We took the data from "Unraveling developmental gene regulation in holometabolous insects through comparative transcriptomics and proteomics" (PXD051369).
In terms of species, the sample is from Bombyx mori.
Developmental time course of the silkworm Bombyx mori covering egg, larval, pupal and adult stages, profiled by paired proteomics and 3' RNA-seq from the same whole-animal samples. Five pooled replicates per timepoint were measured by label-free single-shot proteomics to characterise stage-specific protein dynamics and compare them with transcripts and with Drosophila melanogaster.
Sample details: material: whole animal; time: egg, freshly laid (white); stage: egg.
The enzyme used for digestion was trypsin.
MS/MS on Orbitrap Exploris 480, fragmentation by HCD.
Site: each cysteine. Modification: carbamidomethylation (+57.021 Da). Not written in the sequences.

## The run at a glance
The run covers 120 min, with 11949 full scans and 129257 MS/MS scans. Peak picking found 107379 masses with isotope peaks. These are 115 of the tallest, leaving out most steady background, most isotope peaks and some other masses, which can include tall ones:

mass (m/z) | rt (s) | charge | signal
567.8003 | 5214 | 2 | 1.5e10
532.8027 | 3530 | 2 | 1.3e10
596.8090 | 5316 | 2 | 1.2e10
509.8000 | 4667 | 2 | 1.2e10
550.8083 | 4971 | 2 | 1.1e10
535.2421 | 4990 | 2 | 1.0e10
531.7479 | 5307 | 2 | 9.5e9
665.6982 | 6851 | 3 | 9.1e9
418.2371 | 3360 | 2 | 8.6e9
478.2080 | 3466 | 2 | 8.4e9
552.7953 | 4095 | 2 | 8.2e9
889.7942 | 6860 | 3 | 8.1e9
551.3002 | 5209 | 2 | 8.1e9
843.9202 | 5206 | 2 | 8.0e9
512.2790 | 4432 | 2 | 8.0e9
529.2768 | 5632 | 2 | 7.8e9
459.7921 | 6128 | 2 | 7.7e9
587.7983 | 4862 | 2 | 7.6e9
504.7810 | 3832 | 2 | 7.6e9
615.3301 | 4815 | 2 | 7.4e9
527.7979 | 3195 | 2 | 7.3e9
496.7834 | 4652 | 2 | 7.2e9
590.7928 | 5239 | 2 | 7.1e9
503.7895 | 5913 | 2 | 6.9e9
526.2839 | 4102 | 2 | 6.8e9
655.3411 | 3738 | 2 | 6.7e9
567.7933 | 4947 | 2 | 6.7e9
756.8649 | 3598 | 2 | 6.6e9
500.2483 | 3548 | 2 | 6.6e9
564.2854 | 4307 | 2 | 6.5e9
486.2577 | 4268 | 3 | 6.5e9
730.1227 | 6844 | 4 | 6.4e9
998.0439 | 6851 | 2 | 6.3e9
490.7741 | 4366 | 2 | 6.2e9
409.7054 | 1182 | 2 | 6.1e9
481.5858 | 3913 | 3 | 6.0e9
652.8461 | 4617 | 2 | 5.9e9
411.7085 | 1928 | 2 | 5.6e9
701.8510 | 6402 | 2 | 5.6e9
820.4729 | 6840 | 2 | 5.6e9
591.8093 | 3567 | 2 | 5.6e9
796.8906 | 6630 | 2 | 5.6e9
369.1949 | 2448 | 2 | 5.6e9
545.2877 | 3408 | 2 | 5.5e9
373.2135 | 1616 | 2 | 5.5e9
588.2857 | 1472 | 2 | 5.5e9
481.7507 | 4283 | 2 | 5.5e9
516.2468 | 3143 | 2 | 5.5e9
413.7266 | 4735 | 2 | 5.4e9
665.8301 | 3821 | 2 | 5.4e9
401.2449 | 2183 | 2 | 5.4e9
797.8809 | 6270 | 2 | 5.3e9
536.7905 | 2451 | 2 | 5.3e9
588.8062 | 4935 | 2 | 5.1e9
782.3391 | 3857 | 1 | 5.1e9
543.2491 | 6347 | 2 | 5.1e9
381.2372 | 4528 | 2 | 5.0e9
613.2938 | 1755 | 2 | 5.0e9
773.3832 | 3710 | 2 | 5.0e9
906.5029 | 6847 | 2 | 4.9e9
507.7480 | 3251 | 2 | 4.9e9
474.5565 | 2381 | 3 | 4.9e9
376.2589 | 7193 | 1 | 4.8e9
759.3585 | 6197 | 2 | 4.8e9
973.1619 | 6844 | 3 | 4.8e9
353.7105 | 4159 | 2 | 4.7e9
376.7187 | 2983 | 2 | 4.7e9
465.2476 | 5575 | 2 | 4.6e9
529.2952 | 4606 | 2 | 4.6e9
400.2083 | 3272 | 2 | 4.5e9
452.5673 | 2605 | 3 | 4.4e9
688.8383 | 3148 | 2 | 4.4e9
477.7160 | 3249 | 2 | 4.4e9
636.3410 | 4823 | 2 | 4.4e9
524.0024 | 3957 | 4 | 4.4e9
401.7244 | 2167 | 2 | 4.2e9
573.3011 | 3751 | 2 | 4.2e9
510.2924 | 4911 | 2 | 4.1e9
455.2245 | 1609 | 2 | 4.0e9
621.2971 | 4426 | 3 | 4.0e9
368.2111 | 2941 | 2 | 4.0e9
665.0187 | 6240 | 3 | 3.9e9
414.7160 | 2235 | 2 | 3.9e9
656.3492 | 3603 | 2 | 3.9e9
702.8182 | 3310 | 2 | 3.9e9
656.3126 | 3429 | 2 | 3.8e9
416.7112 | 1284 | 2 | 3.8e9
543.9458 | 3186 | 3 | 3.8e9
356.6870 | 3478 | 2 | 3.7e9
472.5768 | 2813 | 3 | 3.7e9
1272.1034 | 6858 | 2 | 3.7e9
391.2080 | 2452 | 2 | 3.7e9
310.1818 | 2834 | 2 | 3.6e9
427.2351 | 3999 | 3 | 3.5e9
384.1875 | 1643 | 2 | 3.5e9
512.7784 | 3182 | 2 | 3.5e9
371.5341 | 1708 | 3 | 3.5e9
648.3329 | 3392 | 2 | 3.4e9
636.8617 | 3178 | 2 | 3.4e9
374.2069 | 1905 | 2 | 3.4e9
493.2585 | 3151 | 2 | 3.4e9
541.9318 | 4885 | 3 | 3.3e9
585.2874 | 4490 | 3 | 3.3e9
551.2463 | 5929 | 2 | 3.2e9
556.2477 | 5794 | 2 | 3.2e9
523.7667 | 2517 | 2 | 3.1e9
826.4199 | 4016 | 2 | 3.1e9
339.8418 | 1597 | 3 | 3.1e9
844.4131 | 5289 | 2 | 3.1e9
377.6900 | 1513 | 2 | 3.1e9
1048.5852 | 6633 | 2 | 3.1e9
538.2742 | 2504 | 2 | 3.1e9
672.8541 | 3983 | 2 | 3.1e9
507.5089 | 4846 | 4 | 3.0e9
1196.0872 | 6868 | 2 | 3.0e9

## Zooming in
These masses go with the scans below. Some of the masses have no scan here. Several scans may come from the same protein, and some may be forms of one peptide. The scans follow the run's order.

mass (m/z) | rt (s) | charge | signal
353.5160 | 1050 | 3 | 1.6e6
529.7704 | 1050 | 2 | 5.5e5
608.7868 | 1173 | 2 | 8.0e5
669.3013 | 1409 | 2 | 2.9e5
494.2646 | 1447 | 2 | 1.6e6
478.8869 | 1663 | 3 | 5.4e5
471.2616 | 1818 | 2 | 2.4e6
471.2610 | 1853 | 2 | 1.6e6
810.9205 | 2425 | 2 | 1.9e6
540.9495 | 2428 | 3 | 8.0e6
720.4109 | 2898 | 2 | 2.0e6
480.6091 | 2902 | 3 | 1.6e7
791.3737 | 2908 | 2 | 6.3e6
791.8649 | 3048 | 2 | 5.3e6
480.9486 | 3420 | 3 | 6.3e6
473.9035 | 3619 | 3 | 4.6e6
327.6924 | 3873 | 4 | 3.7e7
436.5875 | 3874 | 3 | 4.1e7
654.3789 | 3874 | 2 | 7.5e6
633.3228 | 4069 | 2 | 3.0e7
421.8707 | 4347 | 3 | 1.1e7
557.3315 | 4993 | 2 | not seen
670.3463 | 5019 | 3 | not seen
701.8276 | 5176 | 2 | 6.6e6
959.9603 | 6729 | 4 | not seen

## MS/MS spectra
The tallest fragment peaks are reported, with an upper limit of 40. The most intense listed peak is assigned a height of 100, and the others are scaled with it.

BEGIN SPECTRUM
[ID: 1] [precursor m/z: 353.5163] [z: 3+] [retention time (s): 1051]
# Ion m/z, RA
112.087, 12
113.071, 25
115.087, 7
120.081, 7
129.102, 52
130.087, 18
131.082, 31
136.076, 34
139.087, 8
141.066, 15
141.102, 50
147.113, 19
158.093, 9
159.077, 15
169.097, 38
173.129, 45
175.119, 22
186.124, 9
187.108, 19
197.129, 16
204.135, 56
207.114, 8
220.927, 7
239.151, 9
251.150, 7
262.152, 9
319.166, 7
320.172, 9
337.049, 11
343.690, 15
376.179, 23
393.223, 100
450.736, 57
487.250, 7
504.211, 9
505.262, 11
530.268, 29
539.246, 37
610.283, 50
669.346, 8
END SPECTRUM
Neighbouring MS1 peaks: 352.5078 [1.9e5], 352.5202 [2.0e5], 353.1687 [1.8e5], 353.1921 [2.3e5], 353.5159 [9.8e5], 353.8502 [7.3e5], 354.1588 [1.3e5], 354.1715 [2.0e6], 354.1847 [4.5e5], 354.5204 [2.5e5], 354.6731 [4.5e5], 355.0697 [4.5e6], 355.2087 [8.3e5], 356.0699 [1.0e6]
Marked peaks: [(175.119, "y(1) +R"), (530.268, "y(5)"), (343.690, "y(6)^2 +R"), (393.223, "y(7)^2 +V"), (450.736, "y(8)^2 +D"), (159.077, "b(2) +GT"), (158.093, "y(1)-NH3"), (669.346, "y(6)-NH3"), (141.066, "b(2)-H2O"), (131.082, "a(2)"), (112.087, "immonium R-NH3")]
Proposed peptide: GTDVRPNSGR
Confidence: very strong, 99%
Source protein: Agenet-like domain-containing protein (A0A8R2LVM1)

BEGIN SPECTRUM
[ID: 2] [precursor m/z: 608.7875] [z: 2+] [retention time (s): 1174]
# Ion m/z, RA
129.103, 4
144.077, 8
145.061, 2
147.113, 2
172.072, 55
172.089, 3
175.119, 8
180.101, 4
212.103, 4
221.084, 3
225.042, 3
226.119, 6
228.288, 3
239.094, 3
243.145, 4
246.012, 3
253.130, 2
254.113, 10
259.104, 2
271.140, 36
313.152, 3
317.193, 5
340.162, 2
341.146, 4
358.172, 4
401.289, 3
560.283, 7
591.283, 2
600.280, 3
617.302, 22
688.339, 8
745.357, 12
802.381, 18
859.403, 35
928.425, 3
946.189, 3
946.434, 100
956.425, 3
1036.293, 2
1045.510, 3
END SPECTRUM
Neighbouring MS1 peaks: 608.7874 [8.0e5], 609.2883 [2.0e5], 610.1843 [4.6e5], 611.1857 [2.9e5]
Marked peaks: [(175.119, "y(1) +R"), (317.193, "y(3) +AA"), (560.283, "y(6) +GGE"), (617.302, "y(7) +G"), (688.339, "y(8) +A"), (745.357, "y(9) +G"), (802.381, "y(10) +G"), (859.403, "y(11) +G"), (946.434, "y(12) +S"), (1045.510, "y(13) +V"), (172.072, "b(2) +NG"), (271.140, "b(3) +V"), (358.172, "b(4) +S"), (600.280, "b(8)"), (928.425, "y(12)-H2O"), (253.130, "b(3)-H2O"), (254.113, "b(3)-NH3"), (340.162, "b(4)-H2O"), (341.146, "b(4)-NH3"), (144.077, "a(2)"), (243.145, "a(3)"), (145.061, "internal SG"), (259.104, "internal SGGG")]
Proposed peptide: NGVSGGGAGGGEAAR
Confidence: very strong, 99%
Source protein: Agenet-like domain-containing protein (A0A8R2LVM1)

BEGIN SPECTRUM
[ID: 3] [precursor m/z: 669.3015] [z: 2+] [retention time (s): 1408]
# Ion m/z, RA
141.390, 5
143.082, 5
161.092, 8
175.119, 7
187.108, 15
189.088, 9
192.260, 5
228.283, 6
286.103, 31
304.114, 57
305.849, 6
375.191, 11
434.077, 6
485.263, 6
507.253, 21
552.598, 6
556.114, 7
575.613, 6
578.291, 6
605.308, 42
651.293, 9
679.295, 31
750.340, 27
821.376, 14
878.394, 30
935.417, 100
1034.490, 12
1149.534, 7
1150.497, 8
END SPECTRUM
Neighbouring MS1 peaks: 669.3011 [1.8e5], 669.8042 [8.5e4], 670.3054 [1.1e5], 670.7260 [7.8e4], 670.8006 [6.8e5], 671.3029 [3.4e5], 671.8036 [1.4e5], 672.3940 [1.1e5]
Marked peaks: [(175.119, "y(1) +R"), (507.253, "y(5)"), (679.295, "y(7) +GD"), (750.340, "y(8) +A"), (821.376, "y(9) +A"), (878.394, "y(10) +G"), (935.417, "y(11) +G"), (1034.490, "y(12) +V"), (189.088, "b(2) +TS"), (304.114, "b(3) +D"), (286.103, "b(3)-H2O"), (161.092, "a(2)"), (143.082, "internal AA")]
Proposed peptide: TSDVGGAAGDASSSR
Confidence: very strong, 99%
Source protein: Origin recognition complex subunit 4 (ORC4, D3VW59)

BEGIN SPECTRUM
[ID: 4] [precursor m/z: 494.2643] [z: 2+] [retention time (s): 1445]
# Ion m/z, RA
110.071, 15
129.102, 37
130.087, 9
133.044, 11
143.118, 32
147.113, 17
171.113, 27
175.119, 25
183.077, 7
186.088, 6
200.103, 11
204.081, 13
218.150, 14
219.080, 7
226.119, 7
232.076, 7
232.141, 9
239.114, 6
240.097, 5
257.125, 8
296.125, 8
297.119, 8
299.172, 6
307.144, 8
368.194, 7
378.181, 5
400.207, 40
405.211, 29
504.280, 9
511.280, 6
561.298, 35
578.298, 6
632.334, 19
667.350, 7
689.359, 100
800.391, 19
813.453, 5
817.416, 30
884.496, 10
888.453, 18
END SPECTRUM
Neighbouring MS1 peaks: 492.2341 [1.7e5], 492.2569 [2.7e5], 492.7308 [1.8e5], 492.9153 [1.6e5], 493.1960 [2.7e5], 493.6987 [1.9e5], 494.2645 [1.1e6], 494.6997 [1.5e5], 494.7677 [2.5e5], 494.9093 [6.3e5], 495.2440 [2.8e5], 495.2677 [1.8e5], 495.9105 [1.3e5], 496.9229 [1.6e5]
Marked peaks: [(175.119, "y(1) +R"), (405.211, "y(3) +TE"), (504.280, "y(4) +V"), (561.298, "y(5) +G"), (632.334, "y(6) +A"), (689.359, "y(7) +G"), (817.416, "y(8) +Q"), (888.453, "y(9) +A"), (171.113, "b(2) +VA"), (299.172, "b(3) +Q"), (800.391, "y(8)-NH3"), (400.207, "y(8)-H2O^2"), (143.118, "a(2)"), (186.088, "internal QG"), (200.103, "internal AQ"), (257.125, "internal AQG")]
Proposed peptide: VAQGAGVTER
Confidence: very strong, 99%
Source protein: Signal recognition particle 54 kDa protein (SRP54, Q0N2R8)

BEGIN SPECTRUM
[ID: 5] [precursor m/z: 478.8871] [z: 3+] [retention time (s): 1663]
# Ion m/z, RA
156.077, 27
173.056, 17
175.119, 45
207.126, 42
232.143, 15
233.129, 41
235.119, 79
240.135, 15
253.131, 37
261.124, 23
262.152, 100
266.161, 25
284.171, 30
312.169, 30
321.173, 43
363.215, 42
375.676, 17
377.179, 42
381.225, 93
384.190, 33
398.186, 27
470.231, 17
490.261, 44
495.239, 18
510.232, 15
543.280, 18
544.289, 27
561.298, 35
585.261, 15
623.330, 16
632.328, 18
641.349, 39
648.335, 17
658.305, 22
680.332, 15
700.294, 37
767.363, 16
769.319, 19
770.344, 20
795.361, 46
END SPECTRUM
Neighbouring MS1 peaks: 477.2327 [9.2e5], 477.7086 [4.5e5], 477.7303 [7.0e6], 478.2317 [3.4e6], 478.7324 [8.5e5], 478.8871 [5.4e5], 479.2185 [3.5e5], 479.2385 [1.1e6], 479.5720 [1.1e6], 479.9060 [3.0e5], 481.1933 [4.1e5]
Marked peaks: [(175.119, "y(1) +R"), (262.152, "y(2) +S"), (377.179, "y(3) +D"), (490.261, "y(4) +L"), (561.298, "y(5) +A"), (648.335, "y(6) +S"), (470.231, "b(4)"), (585.261, "b(5) +D"), (700.294, "b(6) +D"), (543.280, "y(5)-H2O"), (769.319, "b(7)-H2O")]
Proposed peptide: RPTDDDSSALDSR
Confidence: very strong, 99%
Source protein: Agenet-like domain-containing protein (A0A8R2LVM1)

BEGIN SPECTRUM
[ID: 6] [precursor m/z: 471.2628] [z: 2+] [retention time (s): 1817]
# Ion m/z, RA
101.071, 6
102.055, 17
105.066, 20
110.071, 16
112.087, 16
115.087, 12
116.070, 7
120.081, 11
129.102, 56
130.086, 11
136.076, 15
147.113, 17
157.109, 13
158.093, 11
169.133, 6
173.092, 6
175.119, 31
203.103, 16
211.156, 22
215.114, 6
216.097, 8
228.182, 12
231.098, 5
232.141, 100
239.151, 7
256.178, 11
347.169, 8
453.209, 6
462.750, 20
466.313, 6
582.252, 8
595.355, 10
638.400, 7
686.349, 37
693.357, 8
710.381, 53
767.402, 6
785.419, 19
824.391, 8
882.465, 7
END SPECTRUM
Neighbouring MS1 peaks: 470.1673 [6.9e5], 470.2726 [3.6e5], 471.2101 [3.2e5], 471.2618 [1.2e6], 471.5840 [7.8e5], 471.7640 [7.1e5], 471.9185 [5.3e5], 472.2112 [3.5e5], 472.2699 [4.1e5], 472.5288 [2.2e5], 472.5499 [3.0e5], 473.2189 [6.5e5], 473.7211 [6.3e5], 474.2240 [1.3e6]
Marked peaks: [(175.119, "y(1) +R"), (232.141, "y(2) +G"), (347.169, "y(3) +N[+0.9840]"), (686.349, "y(6) +PLE"), (785.419, "y(7) +V"), (256.178, "b(2) +RV"), (466.313, "b(4) +PL"), (595.355, "b(5) +E"), (710.381, "b(6) +N[+0.9840]"), (767.402, "b(7) +G"), (157.109, "y(1)-H2O"), (158.093, "y(1)-NH3"), (215.114, "y(2)-NH3"), (239.151, "b(2)-NH3"), (693.357, "b(6)-NH3"), (228.182, "a(2)"), (462.750, "precursor-NH3^2"), (102.055, "immonium E"), (112.087, "immonium R-NH3")]
Proposed peptide: RVPLEN[+0.9840]GR
Confidence: very strong, 99%
Source protein: Agenet-like domain-containing protein (A0A8R2LVM1)

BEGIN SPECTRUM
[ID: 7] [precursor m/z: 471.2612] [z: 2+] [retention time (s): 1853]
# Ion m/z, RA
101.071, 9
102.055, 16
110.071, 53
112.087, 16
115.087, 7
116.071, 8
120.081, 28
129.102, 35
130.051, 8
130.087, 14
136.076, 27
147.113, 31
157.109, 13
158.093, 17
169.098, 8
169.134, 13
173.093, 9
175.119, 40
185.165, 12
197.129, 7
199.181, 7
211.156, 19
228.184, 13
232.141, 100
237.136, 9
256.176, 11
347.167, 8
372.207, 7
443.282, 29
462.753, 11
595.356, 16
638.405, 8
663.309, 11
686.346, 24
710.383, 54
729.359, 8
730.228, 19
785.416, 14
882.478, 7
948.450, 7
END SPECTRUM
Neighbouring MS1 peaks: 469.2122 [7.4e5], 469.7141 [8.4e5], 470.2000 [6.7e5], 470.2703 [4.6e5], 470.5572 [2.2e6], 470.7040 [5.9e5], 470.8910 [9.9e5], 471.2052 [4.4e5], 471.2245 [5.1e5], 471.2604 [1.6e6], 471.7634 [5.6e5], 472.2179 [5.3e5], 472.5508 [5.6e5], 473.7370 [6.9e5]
The same precursor as scan 6. Recurring here: that scan's b(2), b(5), b(6), y(1), y(2), y(3), y(6) and y(7).
Marked peaks: [(175.119, "y(1) +R"), (232.141, "y(2) +G"), (347.167, "y(3) +N[+0.9840]"), (686.346, "y(6) +PLE"), (785.416, "y(7) +V"), (256.176, "b(2) +RV"), (595.356, "b(5) +PLE"), (710.383, "b(6) +N[+0.9840]"), (157.109, "y(1)-H2O"), (158.093, "y(1)-NH3"), (228.184, "a(2)"), (462.753, "precursor-NH3^2"), (169.134, "internal VP-CO"), (197.129, "internal VP"), (102.055, "immonium E"), (112.087, "immonium R-NH3")]
Proposed peptide: RVPLEN[+0.9840]GR
Confidence: very strong, 99%
Source protein: Agenet-like domain-containing protein (A0A8R2LVM1)

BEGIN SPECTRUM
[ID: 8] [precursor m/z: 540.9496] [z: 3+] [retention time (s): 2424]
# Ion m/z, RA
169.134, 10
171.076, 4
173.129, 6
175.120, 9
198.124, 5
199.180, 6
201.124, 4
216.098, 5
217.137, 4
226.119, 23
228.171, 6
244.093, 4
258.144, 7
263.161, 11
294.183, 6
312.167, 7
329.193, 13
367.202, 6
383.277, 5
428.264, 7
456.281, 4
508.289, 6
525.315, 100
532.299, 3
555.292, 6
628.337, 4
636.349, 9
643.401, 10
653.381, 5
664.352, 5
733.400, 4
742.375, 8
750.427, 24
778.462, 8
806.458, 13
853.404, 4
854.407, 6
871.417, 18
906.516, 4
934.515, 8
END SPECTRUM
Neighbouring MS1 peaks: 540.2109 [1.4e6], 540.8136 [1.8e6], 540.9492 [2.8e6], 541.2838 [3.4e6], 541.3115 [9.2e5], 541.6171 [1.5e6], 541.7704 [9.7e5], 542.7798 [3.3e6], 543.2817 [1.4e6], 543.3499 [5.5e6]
Marked peaks: [(175.120, "y(1) +R"), (329.193, "y(3) +GP"), (428.264, "y(4) +V"), (525.315, "y(5) +P"), (263.161, "y(5)^2"), (750.427, "y(7) +PQ"), (228.171, "b(2) +VK"), (456.281, "b(4) +VE"), (628.337, "b(6) +GD"), (742.375, "b(7) +N"), (871.417, "b(8) +E"), (312.167, "y(3)-NH3"), (508.289, "y(5)-NH3"), (636.349, "y(6)-NH3"), (733.400, "y(7)-NH3"), (367.202, "y(7)-NH3^2"), (853.404, "b(8)-H2O"), (198.124, "internal PQ-CO"), (216.098, "internal NE-CO"), (226.119, "internal PQ"), (244.093, "internal NE")]
Proposed peptide: VKVEGDNEPQPVGPR
Confidence: very strong, 99%
Source protein: Agenet-like domain-containing protein (A0A8R2LVM1)

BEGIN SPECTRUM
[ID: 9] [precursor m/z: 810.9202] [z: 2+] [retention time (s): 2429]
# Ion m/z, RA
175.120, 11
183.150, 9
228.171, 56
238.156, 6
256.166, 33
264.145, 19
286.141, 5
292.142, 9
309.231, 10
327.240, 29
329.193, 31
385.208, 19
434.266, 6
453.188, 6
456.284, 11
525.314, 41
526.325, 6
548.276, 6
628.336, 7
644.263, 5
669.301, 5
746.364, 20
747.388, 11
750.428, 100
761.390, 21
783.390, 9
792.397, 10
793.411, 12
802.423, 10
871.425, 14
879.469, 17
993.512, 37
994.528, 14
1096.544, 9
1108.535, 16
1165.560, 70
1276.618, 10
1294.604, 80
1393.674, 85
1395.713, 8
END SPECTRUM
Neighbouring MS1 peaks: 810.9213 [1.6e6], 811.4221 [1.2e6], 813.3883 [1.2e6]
The same neutral mass as scan 8, at another charge and at about the same time. Shared peaks include that scan's b(2), b(4), b(6), b(8), y(1), y(3), y(5) and y(7).
Marked peaks: [(175.120, "y(1) +R"), (329.193, "y(3) +GP"), (525.314, "y(5) +PV"), (750.428, "y(7) +PQ"), (879.469, "y(8) +E"), (993.512, "y(9) +N"), (1108.535, "y(10) +D"), (1165.560, "y(11) +G"), (1294.604, "y(12) +E"), (1393.674, "y(13) +V"), (761.390, "y(14)^2 +K"), (228.171, "b(2) +VK"), (327.240, "b(3) +V"), (456.284, "b(4) +E"), (628.336, "b(6) +GD"), (871.425, "b(8) +NE"), (1096.544, "b(10) +PQ"), (309.231, "b(3)-H2O"), (286.141, "internal VEG")]
Proposed peptide: VKVEGDNEPQPVGPR
Confidence: very strong, 99%
Source protein: Agenet-like domain-containing protein (A0A8R2LVM1)

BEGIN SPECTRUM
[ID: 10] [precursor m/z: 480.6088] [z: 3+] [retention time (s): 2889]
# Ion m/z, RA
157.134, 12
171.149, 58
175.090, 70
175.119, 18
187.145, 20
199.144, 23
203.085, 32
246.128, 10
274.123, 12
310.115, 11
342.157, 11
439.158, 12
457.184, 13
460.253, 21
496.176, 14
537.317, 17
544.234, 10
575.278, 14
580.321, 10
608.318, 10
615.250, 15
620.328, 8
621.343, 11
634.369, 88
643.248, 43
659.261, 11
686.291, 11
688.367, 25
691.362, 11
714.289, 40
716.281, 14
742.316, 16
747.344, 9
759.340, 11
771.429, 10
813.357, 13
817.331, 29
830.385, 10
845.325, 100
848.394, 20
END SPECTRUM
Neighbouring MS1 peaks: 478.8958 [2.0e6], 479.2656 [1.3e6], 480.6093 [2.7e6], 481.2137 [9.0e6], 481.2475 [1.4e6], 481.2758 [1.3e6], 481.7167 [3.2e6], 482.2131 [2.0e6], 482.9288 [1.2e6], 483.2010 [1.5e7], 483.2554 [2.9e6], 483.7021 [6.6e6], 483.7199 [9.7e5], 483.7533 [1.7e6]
Marked peaks: [(175.119, "y(1) +R"), (537.317, "y(5)"), (634.369, "y(6) +P"), (771.429, "y(7) +H"), (621.343, "y(13)^2"), (199.144, "b(2) +VV"), (171.149, "a(2)")]
Proposed peptide: VVLGSAAAHPPPPAR
Confidence: strong, 90%
Source protein: Agenet-like domain-containing protein (A0A8R2LVM1)

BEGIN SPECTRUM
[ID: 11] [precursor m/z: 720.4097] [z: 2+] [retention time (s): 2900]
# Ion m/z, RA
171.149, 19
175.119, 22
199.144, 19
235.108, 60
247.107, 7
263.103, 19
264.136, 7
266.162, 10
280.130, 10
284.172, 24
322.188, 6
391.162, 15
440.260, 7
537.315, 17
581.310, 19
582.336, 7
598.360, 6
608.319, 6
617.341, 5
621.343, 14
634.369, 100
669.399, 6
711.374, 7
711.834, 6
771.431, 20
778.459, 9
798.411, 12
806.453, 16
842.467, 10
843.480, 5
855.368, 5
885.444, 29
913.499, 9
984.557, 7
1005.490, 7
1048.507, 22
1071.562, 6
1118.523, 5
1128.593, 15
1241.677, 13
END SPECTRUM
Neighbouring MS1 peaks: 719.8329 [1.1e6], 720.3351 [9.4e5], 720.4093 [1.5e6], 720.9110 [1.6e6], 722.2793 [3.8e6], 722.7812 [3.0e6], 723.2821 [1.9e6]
Same neutral mass as scan 10, in a different charge state and at about the same time. Recurring here: scan 10's b(2), y(1), y(5), y(6), y(7) and y(13)^2.
Marked peaks: [(175.119, "y(1) +R"), (440.260, "y(4) +PPA"), (537.315, "y(5) +P"), (634.369, "y(6) +P"), (771.431, "y(7) +H"), (842.467, "y(8) +A"), (913.499, "y(9) +A"), (1071.562, "y(11) +SA"), (1128.593, "y(12) +G"), (1241.677, "y(13) +L"), (621.343, "y(13)^2"), (199.144, "b(2) +VV"), (598.360, "b(7)"), (669.399, "b(8) +A"), (806.453, "b(9) +H"), (617.341, "y(6)-NH3"), (171.149, "a(2)"), (778.459, "a(9)")]
Proposed peptide: VVLGSAAAHPPPPAR
Confidence: very strong, 99%
Source protein: Agenet-like domain-containing protein (A0A8R2LVM1)
Likely co-fragmented peptide: DFQYSSEANIHK (2+, m/z 719.83): b(2) 263.103, y(2) 284.172, b(3) 391.162, y(5) 582.336, y(7) 798.411, y(8) 885.444, y(9) 1048.507

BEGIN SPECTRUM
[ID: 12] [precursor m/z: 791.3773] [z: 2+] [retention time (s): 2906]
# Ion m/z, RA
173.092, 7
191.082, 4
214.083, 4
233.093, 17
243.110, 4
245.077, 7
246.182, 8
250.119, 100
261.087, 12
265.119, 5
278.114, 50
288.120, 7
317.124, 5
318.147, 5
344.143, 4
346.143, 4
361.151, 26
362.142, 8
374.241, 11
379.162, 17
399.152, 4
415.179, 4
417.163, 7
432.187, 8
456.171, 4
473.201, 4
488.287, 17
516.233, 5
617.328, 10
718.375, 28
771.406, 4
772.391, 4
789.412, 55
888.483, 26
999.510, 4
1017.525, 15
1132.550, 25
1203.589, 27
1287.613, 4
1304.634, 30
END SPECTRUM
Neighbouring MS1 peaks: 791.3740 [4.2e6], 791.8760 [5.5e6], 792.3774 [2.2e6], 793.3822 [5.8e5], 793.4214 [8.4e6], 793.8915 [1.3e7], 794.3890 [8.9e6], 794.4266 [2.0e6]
Marked peaks: [(246.182, "y(2) +VK"), (374.241, "y(4) +GA"), (488.287, "y(5) +N"), (617.328, "y(6) +E"), (718.375, "y(7) +T"), (789.412, "y(8) +A"), (888.483, "y(9) +V"), (1017.525, "y(10) +E"), (1132.550, "y(11) +D"), (1203.589, "y(12) +A"), (1304.634, "y(13) +T"), (278.114, "b(2) +NY"), (379.162, "b(3) +T"), (771.406, "y(8)-H2O"), (772.391, "y(8)-NH3"), (999.510, "y(10)-H2O"), (1287.613, "y(13)-NH3"), (261.087, "b(2)-NH3"), (361.151, "b(3)-H2O"), (432.187, "b(4)-H2O"), (250.119, "a(2)"), (173.092, "internal TA"), (243.110, "internal NGA"), (245.077, "internal DE"), (265.119, "internal YT"), (288.120, "internal TAD"), (344.143, "internal DEV"), (417.163, "internal TADE")]
Proposed peptide: NYTADEVATENGAVK
Confidence: very strong, 99%
Source protein: Proteasome subunit alpha type (692896, Q2F5X2)

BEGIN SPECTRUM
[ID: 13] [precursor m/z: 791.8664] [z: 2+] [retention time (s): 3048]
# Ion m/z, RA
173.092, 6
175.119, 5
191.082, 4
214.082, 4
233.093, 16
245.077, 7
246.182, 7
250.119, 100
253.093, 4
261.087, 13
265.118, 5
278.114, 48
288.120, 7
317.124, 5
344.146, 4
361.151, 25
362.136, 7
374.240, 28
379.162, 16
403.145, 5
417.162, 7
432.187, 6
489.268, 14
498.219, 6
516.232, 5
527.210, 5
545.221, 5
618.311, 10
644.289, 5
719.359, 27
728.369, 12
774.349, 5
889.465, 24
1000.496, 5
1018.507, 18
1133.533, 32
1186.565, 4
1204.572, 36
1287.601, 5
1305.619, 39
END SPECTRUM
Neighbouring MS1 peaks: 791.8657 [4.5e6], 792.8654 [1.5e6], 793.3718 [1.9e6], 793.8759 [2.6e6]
Relative to scan 12, the neutral mass is about 0.98 Da heavier. Recurring here: that scan's b(2), b(3), y(2) and y(4). Shifted by that mass: that scan's y(5) to 489.268, y(6) to 618.311, y(7) to 719.359, y(9) to 889.465, y(10) to 1018.507.
Marked peaks: [(246.182, "y(2) +VK"), (374.240, "y(4) +GA"), (489.268, "y(5) +N[+0.9840]"), (618.311, "y(6) +E"), (719.359, "y(7) +T"), (889.465, "y(9) +VA"), (1018.507, "y(10) +E"), (1133.533, "y(11) +D"), (1204.572, "y(12) +A"), (1305.619, "y(13) +T"), (278.114, "b(2) +NY"), (379.162, "b(3) +T"), (1000.496, "y(10)-H2O"), (1186.565, "y(12)-H2O"), (1287.601, "y(13)-H2O"), (261.087, "b(2)-NH3"), (361.151, "b(3)-H2O"), (362.136, "b(3)-NH3"), (432.187, "b(4)-H2O"), (250.119, "a(2)"), (173.092, "internal TA"), (245.077, "internal DE"), (265.118, "internal YT"), (288.120, "internal TAD"), (344.146, "internal DEV"), (403.145, "internal TEN[+0.9840]G"), (417.162, "internal TADE")]
Proposed peptide: NYTADEVATEN[+0.9840]GAVK
Confidence: very strong, 99%
Source protein: Proteasome subunit alpha type (692896, Q2F5X2)

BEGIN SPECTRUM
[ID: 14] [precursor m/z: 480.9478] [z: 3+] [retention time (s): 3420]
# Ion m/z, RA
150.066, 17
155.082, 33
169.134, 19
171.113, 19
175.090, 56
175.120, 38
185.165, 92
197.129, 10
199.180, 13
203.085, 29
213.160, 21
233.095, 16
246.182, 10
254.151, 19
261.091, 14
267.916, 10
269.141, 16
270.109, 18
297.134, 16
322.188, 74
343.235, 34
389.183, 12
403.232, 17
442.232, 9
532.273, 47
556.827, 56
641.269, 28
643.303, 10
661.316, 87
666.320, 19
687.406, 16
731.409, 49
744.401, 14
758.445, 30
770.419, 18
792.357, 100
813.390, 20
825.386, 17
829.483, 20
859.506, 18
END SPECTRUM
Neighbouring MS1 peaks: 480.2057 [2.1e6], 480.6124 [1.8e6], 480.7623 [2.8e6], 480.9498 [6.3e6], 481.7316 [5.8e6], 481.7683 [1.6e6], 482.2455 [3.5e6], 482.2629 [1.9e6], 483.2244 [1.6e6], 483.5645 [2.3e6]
Marked peaks: [(246.182, "y(2) +VK"), (343.235, "y(3) +P"), (731.409, "y(6) +PYQ"), (859.506, "y(7) +K"), (556.827, "y(10)^2 +PGV"), (213.160, "b(2) +LV"), (185.165, "a(2)"), (254.151, "internal PGV"), (270.109, "internal DPG"), (389.183, "internal PYQ")]
Proposed peptide: LVDPGVKPYQPVK selected as M+1
Confidence: very strong, 99%
Source protein: Signal recognition particle 54 kDa protein (SRP54, Q0N2R8)

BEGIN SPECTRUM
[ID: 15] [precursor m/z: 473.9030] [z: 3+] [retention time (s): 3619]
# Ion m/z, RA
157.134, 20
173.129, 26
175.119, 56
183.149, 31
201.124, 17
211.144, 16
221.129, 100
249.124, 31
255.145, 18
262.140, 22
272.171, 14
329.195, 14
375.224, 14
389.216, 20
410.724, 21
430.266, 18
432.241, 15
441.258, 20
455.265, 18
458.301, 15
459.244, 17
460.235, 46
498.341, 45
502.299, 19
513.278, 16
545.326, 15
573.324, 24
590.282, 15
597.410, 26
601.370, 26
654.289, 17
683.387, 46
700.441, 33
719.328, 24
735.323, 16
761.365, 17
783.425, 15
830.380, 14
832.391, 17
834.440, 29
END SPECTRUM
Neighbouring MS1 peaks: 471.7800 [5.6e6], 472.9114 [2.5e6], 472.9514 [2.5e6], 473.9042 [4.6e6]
Marked peaks: [(175.119, "y(1) +R"), (459.244, "y(3) +HF"), (590.282, "y(4) +M"), (719.328, "y(5) +E"), (329.195, "b(3) +RAT"), (460.235, "b(4) +M"), (573.324, "b(5) +L"), (432.241, "a(4)"), (545.326, "a(5)")]
Proposed peptide: RATMLQEMHFR
Confidence: very strong, 99%
Source protein: Agenet-like domain-containing protein (A0A8R2LVM1)
Likely co-fragmented peptide: TFVVINQK (2+, m/z 474.78): b(2) 249.124, y(3) 389.216, y(4) 502.299, y(5) 601.370, y(6) 700.441

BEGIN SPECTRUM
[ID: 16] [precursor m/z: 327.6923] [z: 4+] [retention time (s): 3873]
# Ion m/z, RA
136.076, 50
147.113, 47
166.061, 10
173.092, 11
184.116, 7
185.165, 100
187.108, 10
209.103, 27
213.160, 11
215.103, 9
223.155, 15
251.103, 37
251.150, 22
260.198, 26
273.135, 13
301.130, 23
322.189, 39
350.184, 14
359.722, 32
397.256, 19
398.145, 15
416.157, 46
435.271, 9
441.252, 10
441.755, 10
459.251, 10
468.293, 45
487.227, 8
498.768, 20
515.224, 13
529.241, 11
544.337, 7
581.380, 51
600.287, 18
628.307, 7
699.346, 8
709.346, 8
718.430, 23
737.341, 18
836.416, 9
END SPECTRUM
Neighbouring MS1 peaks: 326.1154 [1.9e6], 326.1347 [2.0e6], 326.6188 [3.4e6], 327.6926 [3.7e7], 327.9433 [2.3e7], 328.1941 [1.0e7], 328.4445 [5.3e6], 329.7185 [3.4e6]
Marked peaks: [(147.113, "y(1) +K"), (260.198, "y(2) +L"), (397.256, "y(3) +H"), (468.293, "y(4) +A"), (581.380, "y(5) +I"), (718.430, "y(6) +H"), (359.722, "y(6)^2"), (441.252, "y(7)^2 +Y"), (498.768, "y(8)^2 +D"), (213.160, "b(2) +VL"), (185.165, "a(2)"), (187.108, "internal VD-CO"), (209.103, "internal AH"), (215.103, "internal VD"), (223.155, "internal HI-CO"), (251.150, "internal HI"), (273.135, "internal YH-CO"), (301.130, "internal YH"), (322.189, "internal HIA"), (416.157, "internal DYH"), (435.271, "internal IAHL"), (515.224, "internal VDYH"), (529.241, "internal DYHI"), (136.076, "immonium Y"), (441.755, "y(7)^2 iso1")]
Proposed peptide: VLVDYHIAHLK
Confidence: very strong, 99%
Source protein: Agenet-like domain-containing protein (A0A8R2LVM1)

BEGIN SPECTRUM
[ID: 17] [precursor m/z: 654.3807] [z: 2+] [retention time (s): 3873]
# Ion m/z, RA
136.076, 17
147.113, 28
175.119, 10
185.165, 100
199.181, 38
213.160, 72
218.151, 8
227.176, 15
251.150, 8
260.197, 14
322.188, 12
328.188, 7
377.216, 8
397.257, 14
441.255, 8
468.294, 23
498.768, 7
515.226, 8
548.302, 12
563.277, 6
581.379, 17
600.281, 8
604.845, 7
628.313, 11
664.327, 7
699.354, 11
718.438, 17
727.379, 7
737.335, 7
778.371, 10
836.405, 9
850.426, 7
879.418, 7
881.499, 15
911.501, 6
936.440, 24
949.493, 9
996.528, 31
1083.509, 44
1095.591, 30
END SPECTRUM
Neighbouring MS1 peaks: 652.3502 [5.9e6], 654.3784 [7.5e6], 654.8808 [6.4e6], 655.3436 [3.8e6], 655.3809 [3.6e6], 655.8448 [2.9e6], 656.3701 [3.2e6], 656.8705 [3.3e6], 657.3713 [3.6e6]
Same neutral mass as scan 16, in a different charge state and at about the same time. Shared peaks include that scan's y(1), y(2), y(3), y(4), y(5), y(6), y(7)^2 and y(8)^2.
Marked peaks: [(147.113, "y(1) +K"), (260.197, "y(2) +L"), (397.257, "y(3) +H"), (468.294, "y(4) +A"), (581.379, "y(5) +I"), (718.438, "y(6) +H"), (881.499, "y(7) +Y"), (441.255, "y(7)^2"), (996.528, "y(8) +D"), (498.768, "y(8)^2"), (1095.591, "y(9) +V"), (548.302, "y(9)^2"), (604.845, "y(10)^2 +L"), (213.160, "b(2) +VL"), (727.379, "b(6)"), (911.501, "b(8) +IA"), (185.165, "a(2)"), (251.150, "internal HI"), (322.188, "internal HIA"), (328.188, "internal LVD"), (515.226, "internal VDYH"), (136.076, "immonium Y")]
Proposed peptide: VLVDYHIAHLK
Confidence: very strong, 99%
Source protein: Agenet-like domain-containing protein (A0A8R2LVM1)
Likely co-fragmented peptide: IIFGTNTADTTR (2+, m/z 655.34): y(1) 175.119, b(2) 227.176, y(3) 377.216, y(5) 563.277, y(6) 664.327, y(7) 778.371, y(8) 879.418, y(9) 936.440, y(10) 1083.509

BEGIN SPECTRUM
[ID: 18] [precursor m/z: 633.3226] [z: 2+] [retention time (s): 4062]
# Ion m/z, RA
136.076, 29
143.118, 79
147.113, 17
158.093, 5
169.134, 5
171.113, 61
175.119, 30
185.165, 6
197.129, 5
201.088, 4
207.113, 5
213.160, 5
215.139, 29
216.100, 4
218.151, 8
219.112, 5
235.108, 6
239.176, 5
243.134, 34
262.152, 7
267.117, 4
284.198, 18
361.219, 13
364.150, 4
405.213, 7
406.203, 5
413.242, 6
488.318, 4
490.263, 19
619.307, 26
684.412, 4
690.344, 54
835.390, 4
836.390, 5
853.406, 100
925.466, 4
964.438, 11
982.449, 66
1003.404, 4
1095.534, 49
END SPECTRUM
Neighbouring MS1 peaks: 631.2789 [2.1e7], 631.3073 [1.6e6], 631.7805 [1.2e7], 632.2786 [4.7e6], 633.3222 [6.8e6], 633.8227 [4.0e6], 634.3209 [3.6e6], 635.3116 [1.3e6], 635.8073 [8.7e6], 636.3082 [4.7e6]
Marked peaks: [(175.119, "y(1) +R"), (361.219, "y(3) +SV"), (490.263, "y(4) +E"), (619.307, "y(5) +E"), (690.344, "y(6) +A"), (853.406, "y(7) +Y"), (982.449, "y(8) +E"), (1095.534, "y(9) +L"), (171.113, "b(2) +AV"), (284.198, "b(3) +L"), (413.242, "b(4) +E"), (158.093, "y(1)-NH3"), (835.390, "y(7)-H2O"), (964.438, "y(8)-H2O"), (143.118, "a(2)"), (185.165, "internal VL-CO"), (201.088, "internal AE"), (207.113, "internal YA-CO"), (213.160, "internal VL"), (215.139, "internal LE-CO"), (235.108, "internal YA"), (243.134, "internal LE"), (364.150, "internal EYA"), (136.076, "immonium Y")]
Proposed peptide: AVLEYAEESVR
Confidence: very strong, 99%
Source protein: Agenet-like domain-containing protein (A0A8R2LVM1)

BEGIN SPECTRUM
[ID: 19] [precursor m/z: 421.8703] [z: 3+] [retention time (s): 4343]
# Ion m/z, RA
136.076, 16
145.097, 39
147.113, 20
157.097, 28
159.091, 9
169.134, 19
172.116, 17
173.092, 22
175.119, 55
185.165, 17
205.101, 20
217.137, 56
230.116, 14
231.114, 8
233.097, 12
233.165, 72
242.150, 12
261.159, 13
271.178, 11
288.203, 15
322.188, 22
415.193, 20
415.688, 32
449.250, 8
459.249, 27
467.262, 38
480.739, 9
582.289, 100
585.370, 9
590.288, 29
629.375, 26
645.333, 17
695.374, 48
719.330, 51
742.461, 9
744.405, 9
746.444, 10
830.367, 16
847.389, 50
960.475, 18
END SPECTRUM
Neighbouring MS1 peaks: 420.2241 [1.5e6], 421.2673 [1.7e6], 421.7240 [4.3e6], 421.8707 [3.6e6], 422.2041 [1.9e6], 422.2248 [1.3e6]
Compared with scan 15, this peptide measures about 156.10 Da lighter. The peaks in common include scan 15's y(1), y(3), y(4) and y(5). Shifted by that mass: that scan's b(3) to 173.092 (b(2) here).
Marked peaks: [(175.119, "y(1) +R"), (322.188, "y(2) +F"), (459.249, "y(3) +H"), (590.288, "y(4) +M"), (719.330, "y(5) +E"), (847.389, "y(6) +Q"), (960.475, "y(7) +L"), (480.739, "y(7)^2"), (173.092, "b(2) +AT"), (830.367, "y(6)-NH3"), (415.193, "y(6)-H2O^2"), (415.688, "y(6)-NH3^2"), (145.097, "a(2)")]
Proposed peptide: ATMLQEMHFR
Confidence: very strong, 99%
Source protein: Agenet-like domain-containing protein (A0A8R2LVM1)

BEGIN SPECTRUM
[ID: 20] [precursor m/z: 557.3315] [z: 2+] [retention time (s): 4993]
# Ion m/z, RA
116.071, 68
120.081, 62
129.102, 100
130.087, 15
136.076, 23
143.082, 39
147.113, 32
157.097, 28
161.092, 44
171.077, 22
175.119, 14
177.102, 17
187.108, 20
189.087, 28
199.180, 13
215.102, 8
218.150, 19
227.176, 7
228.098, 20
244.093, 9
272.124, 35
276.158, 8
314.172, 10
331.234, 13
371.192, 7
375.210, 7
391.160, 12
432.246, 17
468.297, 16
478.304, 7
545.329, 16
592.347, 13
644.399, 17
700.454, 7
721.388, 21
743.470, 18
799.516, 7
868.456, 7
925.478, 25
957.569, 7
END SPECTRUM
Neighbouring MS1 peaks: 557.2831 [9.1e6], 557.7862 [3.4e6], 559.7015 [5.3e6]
Marked peaks: [(147.113, "y(1) +K"), (276.158, "y(2) +E"), (432.246, "y(4) +GV"), (545.329, "y(5) +L"), (644.399, "y(6) +V"), (743.470, "y(7) +V"), (957.569, "y(9) +DV"), (157.097, "b(2) +GV"), (272.124, "b(3) +D"), (371.192, "b(4) +V"), (130.087, "y(1)-NH3"), (129.102, "a(2)"), (314.172, "internal VDV")]
Proposed peptide: GVDVVVLGVEK
Confidence: very strong, 99%
Source protein: Proteasome subunit alpha type (692896, Q2F5X2)
Likely co-fragmented peptide: STGFENFLAK (2+, m/z 557.28): b(2) 189.087, y(2) 218.150, y(3) 331.234, y(4) 478.304, y(5) 592.347, y(6) 721.388, y(7) 868.456, y(8) 925.478

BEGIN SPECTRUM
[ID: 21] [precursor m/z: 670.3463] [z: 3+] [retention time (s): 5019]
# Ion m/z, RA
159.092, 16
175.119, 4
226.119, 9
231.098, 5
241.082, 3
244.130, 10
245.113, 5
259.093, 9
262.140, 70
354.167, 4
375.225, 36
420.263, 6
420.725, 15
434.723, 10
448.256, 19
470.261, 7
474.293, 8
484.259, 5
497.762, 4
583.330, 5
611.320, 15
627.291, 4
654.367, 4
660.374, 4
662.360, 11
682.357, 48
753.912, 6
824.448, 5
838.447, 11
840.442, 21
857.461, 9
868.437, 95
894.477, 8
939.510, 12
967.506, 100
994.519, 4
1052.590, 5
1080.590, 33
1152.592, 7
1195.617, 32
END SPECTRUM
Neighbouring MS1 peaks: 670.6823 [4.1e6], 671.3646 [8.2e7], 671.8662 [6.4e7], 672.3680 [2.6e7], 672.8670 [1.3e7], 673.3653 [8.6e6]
Marked peaks: [(175.119, "y(1) +R"), (857.461, "y(8)"), (994.519, "y(9) +H"), (497.762, "y(9)^2"), (753.912, "y(15)^2"), (259.093, "b(2) +EE"), (420.725, "y(8)-NH3^2"), (241.082, "b(2)-H2O"), (354.167, "b(3)-H2O"), (231.098, "a(2)")]
Proposed peptide: EELMGLAIGTHGANIQQAR
Confidence: strong, 90%
Source protein: Agenet-like domain-containing protein (A0A8R2LVM1)

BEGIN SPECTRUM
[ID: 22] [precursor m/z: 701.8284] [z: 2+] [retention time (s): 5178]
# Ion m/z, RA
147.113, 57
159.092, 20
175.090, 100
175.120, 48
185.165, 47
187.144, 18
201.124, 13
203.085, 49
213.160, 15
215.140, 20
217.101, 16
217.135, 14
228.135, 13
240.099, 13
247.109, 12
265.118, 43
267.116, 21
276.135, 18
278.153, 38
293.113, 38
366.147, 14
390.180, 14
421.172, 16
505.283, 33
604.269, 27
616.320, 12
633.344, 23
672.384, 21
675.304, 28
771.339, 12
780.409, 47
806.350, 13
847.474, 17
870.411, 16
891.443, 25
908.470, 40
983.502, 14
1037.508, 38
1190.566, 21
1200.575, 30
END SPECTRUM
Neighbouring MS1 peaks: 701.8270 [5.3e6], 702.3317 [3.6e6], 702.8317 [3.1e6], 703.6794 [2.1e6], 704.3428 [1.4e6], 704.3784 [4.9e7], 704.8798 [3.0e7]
Marked peaks: [(147.113, "y(1) +K"), (278.153, "y(2) +M"), (505.283, "y(4) +NI"), (633.344, "y(5) +Q"), (780.409, "y(6) +F"), (908.470, "y(7) +Q"), (1037.508, "y(8) +E"), (1200.575, "y(9) +Y"), (203.085, "b(2) +AM"), (366.147, "b(3) +Y"), (616.320, "y(5)-NH3"), (891.443, "y(7)-NH3"), (175.090, "a(2)"), (228.135, "internal NI"), (265.118, "internal YE-CO"), (276.135, "internal QF"), (293.113, "internal YE"), (390.180, "internal FQN"), (421.172, "internal YEQ")]
Proposed peptide: AMYEQFQNIMK
Confidence: very strong, 99%
Source protein: Signal recognition particle 54 kDa protein (SRP54, Q0N2R8)

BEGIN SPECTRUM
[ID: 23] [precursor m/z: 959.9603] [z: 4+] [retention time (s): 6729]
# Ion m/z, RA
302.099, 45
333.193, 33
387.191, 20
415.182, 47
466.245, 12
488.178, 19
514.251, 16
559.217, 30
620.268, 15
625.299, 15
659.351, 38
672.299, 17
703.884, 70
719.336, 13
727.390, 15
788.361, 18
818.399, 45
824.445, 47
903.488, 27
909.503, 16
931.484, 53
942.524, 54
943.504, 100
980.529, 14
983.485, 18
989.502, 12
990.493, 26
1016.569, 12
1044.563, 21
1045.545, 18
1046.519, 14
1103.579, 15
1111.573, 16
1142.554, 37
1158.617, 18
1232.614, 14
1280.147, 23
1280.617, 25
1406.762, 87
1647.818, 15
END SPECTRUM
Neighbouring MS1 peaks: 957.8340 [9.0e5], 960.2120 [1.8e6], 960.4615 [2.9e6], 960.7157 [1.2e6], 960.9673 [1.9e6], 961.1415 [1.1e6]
Marked peaks: [(333.193, "y(2) +WK"), (625.299, "y(4) +YE"), (788.361, "y(5) +Y"), (1142.554, "y(9)"), (818.399, "b(7)"), (931.484, "b(8) +L"), (466.245, "b(8)^2"), (1044.563, "b(9) +I"), (1158.617, "b(11) +GG"), (514.251, "y(8)-H2O^2"), (903.488, "a(8)"), (1016.569, "a(9)"), (415.182, "internal TEPS")]
Proposed peptide: RPFGISCLIGGFDYDGSPHLFQTEPSGIYYEWK
Confidence: strong, 90%
Source protein: Proteasome subunit alpha type (692896, Q2F5X2)

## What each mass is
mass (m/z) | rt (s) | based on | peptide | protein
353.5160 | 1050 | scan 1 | GTDVRPNSGR | Agenet-like domain-containing protein (A0A8R2LVM1)
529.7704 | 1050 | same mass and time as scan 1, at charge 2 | GTDVRPNSGR | Agenet-like domain-containing protein (A0A8R2LVM1)
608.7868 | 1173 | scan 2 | NGVSGGGAGGGEAAR | Agenet-like domain-containing protein (A0A8R2LVM1)
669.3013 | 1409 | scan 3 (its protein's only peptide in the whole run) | TSDVGGAAGDASSSR | ORC4 (rests on one peptide)
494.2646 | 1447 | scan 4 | VAQGAGVTER | SRP54
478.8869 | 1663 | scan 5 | RPTDDDSSALDSR | Agenet-like domain-containing protein (A0A8R2LVM1)
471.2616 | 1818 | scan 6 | RVPLEN[+0.9840]GR | Agenet-like domain-containing protein (A0A8R2LVM1)
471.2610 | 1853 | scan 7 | RVPLEN[+0.9840]GR | Agenet-like domain-containing protein (A0A8R2LVM1)
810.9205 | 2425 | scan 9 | VKVEGDNEPQPVGPR | Agenet-like domain-containing protein (A0A8R2LVM1)
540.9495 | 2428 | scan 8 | VKVEGDNEPQPVGPR | Agenet-like domain-containing protein (A0A8R2LVM1)
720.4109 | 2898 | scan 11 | VVLGSAAAHPPPPAR | Agenet-like domain-containing protein (A0A8R2LVM1)
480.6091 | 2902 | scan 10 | VVLGSAAAHPPPPAR | Agenet-like domain-containing protein (A0A8R2LVM1)
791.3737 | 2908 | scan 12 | NYTADEVATENGAVK | Proteasome subunit alpha type (Q2F5X2)
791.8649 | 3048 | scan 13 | NYTADEVATEN[+0.9840]GAVK | Proteasome subunit alpha type (Q2F5X2)
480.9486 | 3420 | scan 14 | LVDPGVKPYQPVK selected as M+1 | SRP54
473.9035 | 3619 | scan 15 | RATMLQEMHFR | Agenet-like domain-containing protein (A0A8R2LVM1)
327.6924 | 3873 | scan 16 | VLVDYHIAHLK | Agenet-like domain-containing protein (A0A8R2LVM1)
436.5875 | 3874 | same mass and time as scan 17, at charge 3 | VLVDYHIAHLK | Agenet-like domain-containing protein (A0A8R2LVM1)
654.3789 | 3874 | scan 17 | VLVDYHIAHLK | Agenet-like domain-containing protein (A0A8R2LVM1)
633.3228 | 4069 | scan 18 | AVLEYAEESVR | Agenet-like domain-containing protein (A0A8R2LVM1)
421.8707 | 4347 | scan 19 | ATMLQEMHFR | Agenet-like domain-containing protein (A0A8R2LVM1)
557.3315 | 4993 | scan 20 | GVDVVVLGVEK | Proteasome subunit alpha type (Q2F5X2)
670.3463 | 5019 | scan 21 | EELMGLAIGTHGANIQQAR | Agenet-like domain-containing protein (A0A8R2LVM1)
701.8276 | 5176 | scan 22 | AMYEQFQNIMK | SRP54
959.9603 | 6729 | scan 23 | RPFGISCLIGGFDYDGSPHLFQTEPSGIYYEWK | Proteasome subunit alpha type (Q2F5X2)

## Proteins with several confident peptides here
- Scans 1, 2, 5, 6, 7, 8, 9, 10, 11, 15, 16, 17, 18, 19 and 21: 11 peptides of Agenet-like domain-containing protein (A0A8R2LVM1). These scans cover residues 187-197, 235-253, 285-295, 324-338, 359-369, 387-401, 442-449, 459-468, 475-487 and 518-532 of its 547 residues.
- Scans 4, 14 and 22: 3 peptides of Signal recognition particle 54 kDa protein (SRP54, Q0N2R8). These scans cover residues 86-98, 331-341 and 406-415 of its 501 residues.
- Scans 12, 13, 20 and 23: 3 peptides of Proteasome subunit alpha type (692896, Q2F5X2). These scans cover residues 39-49, 127-159 and 177-191 of its 249 residues.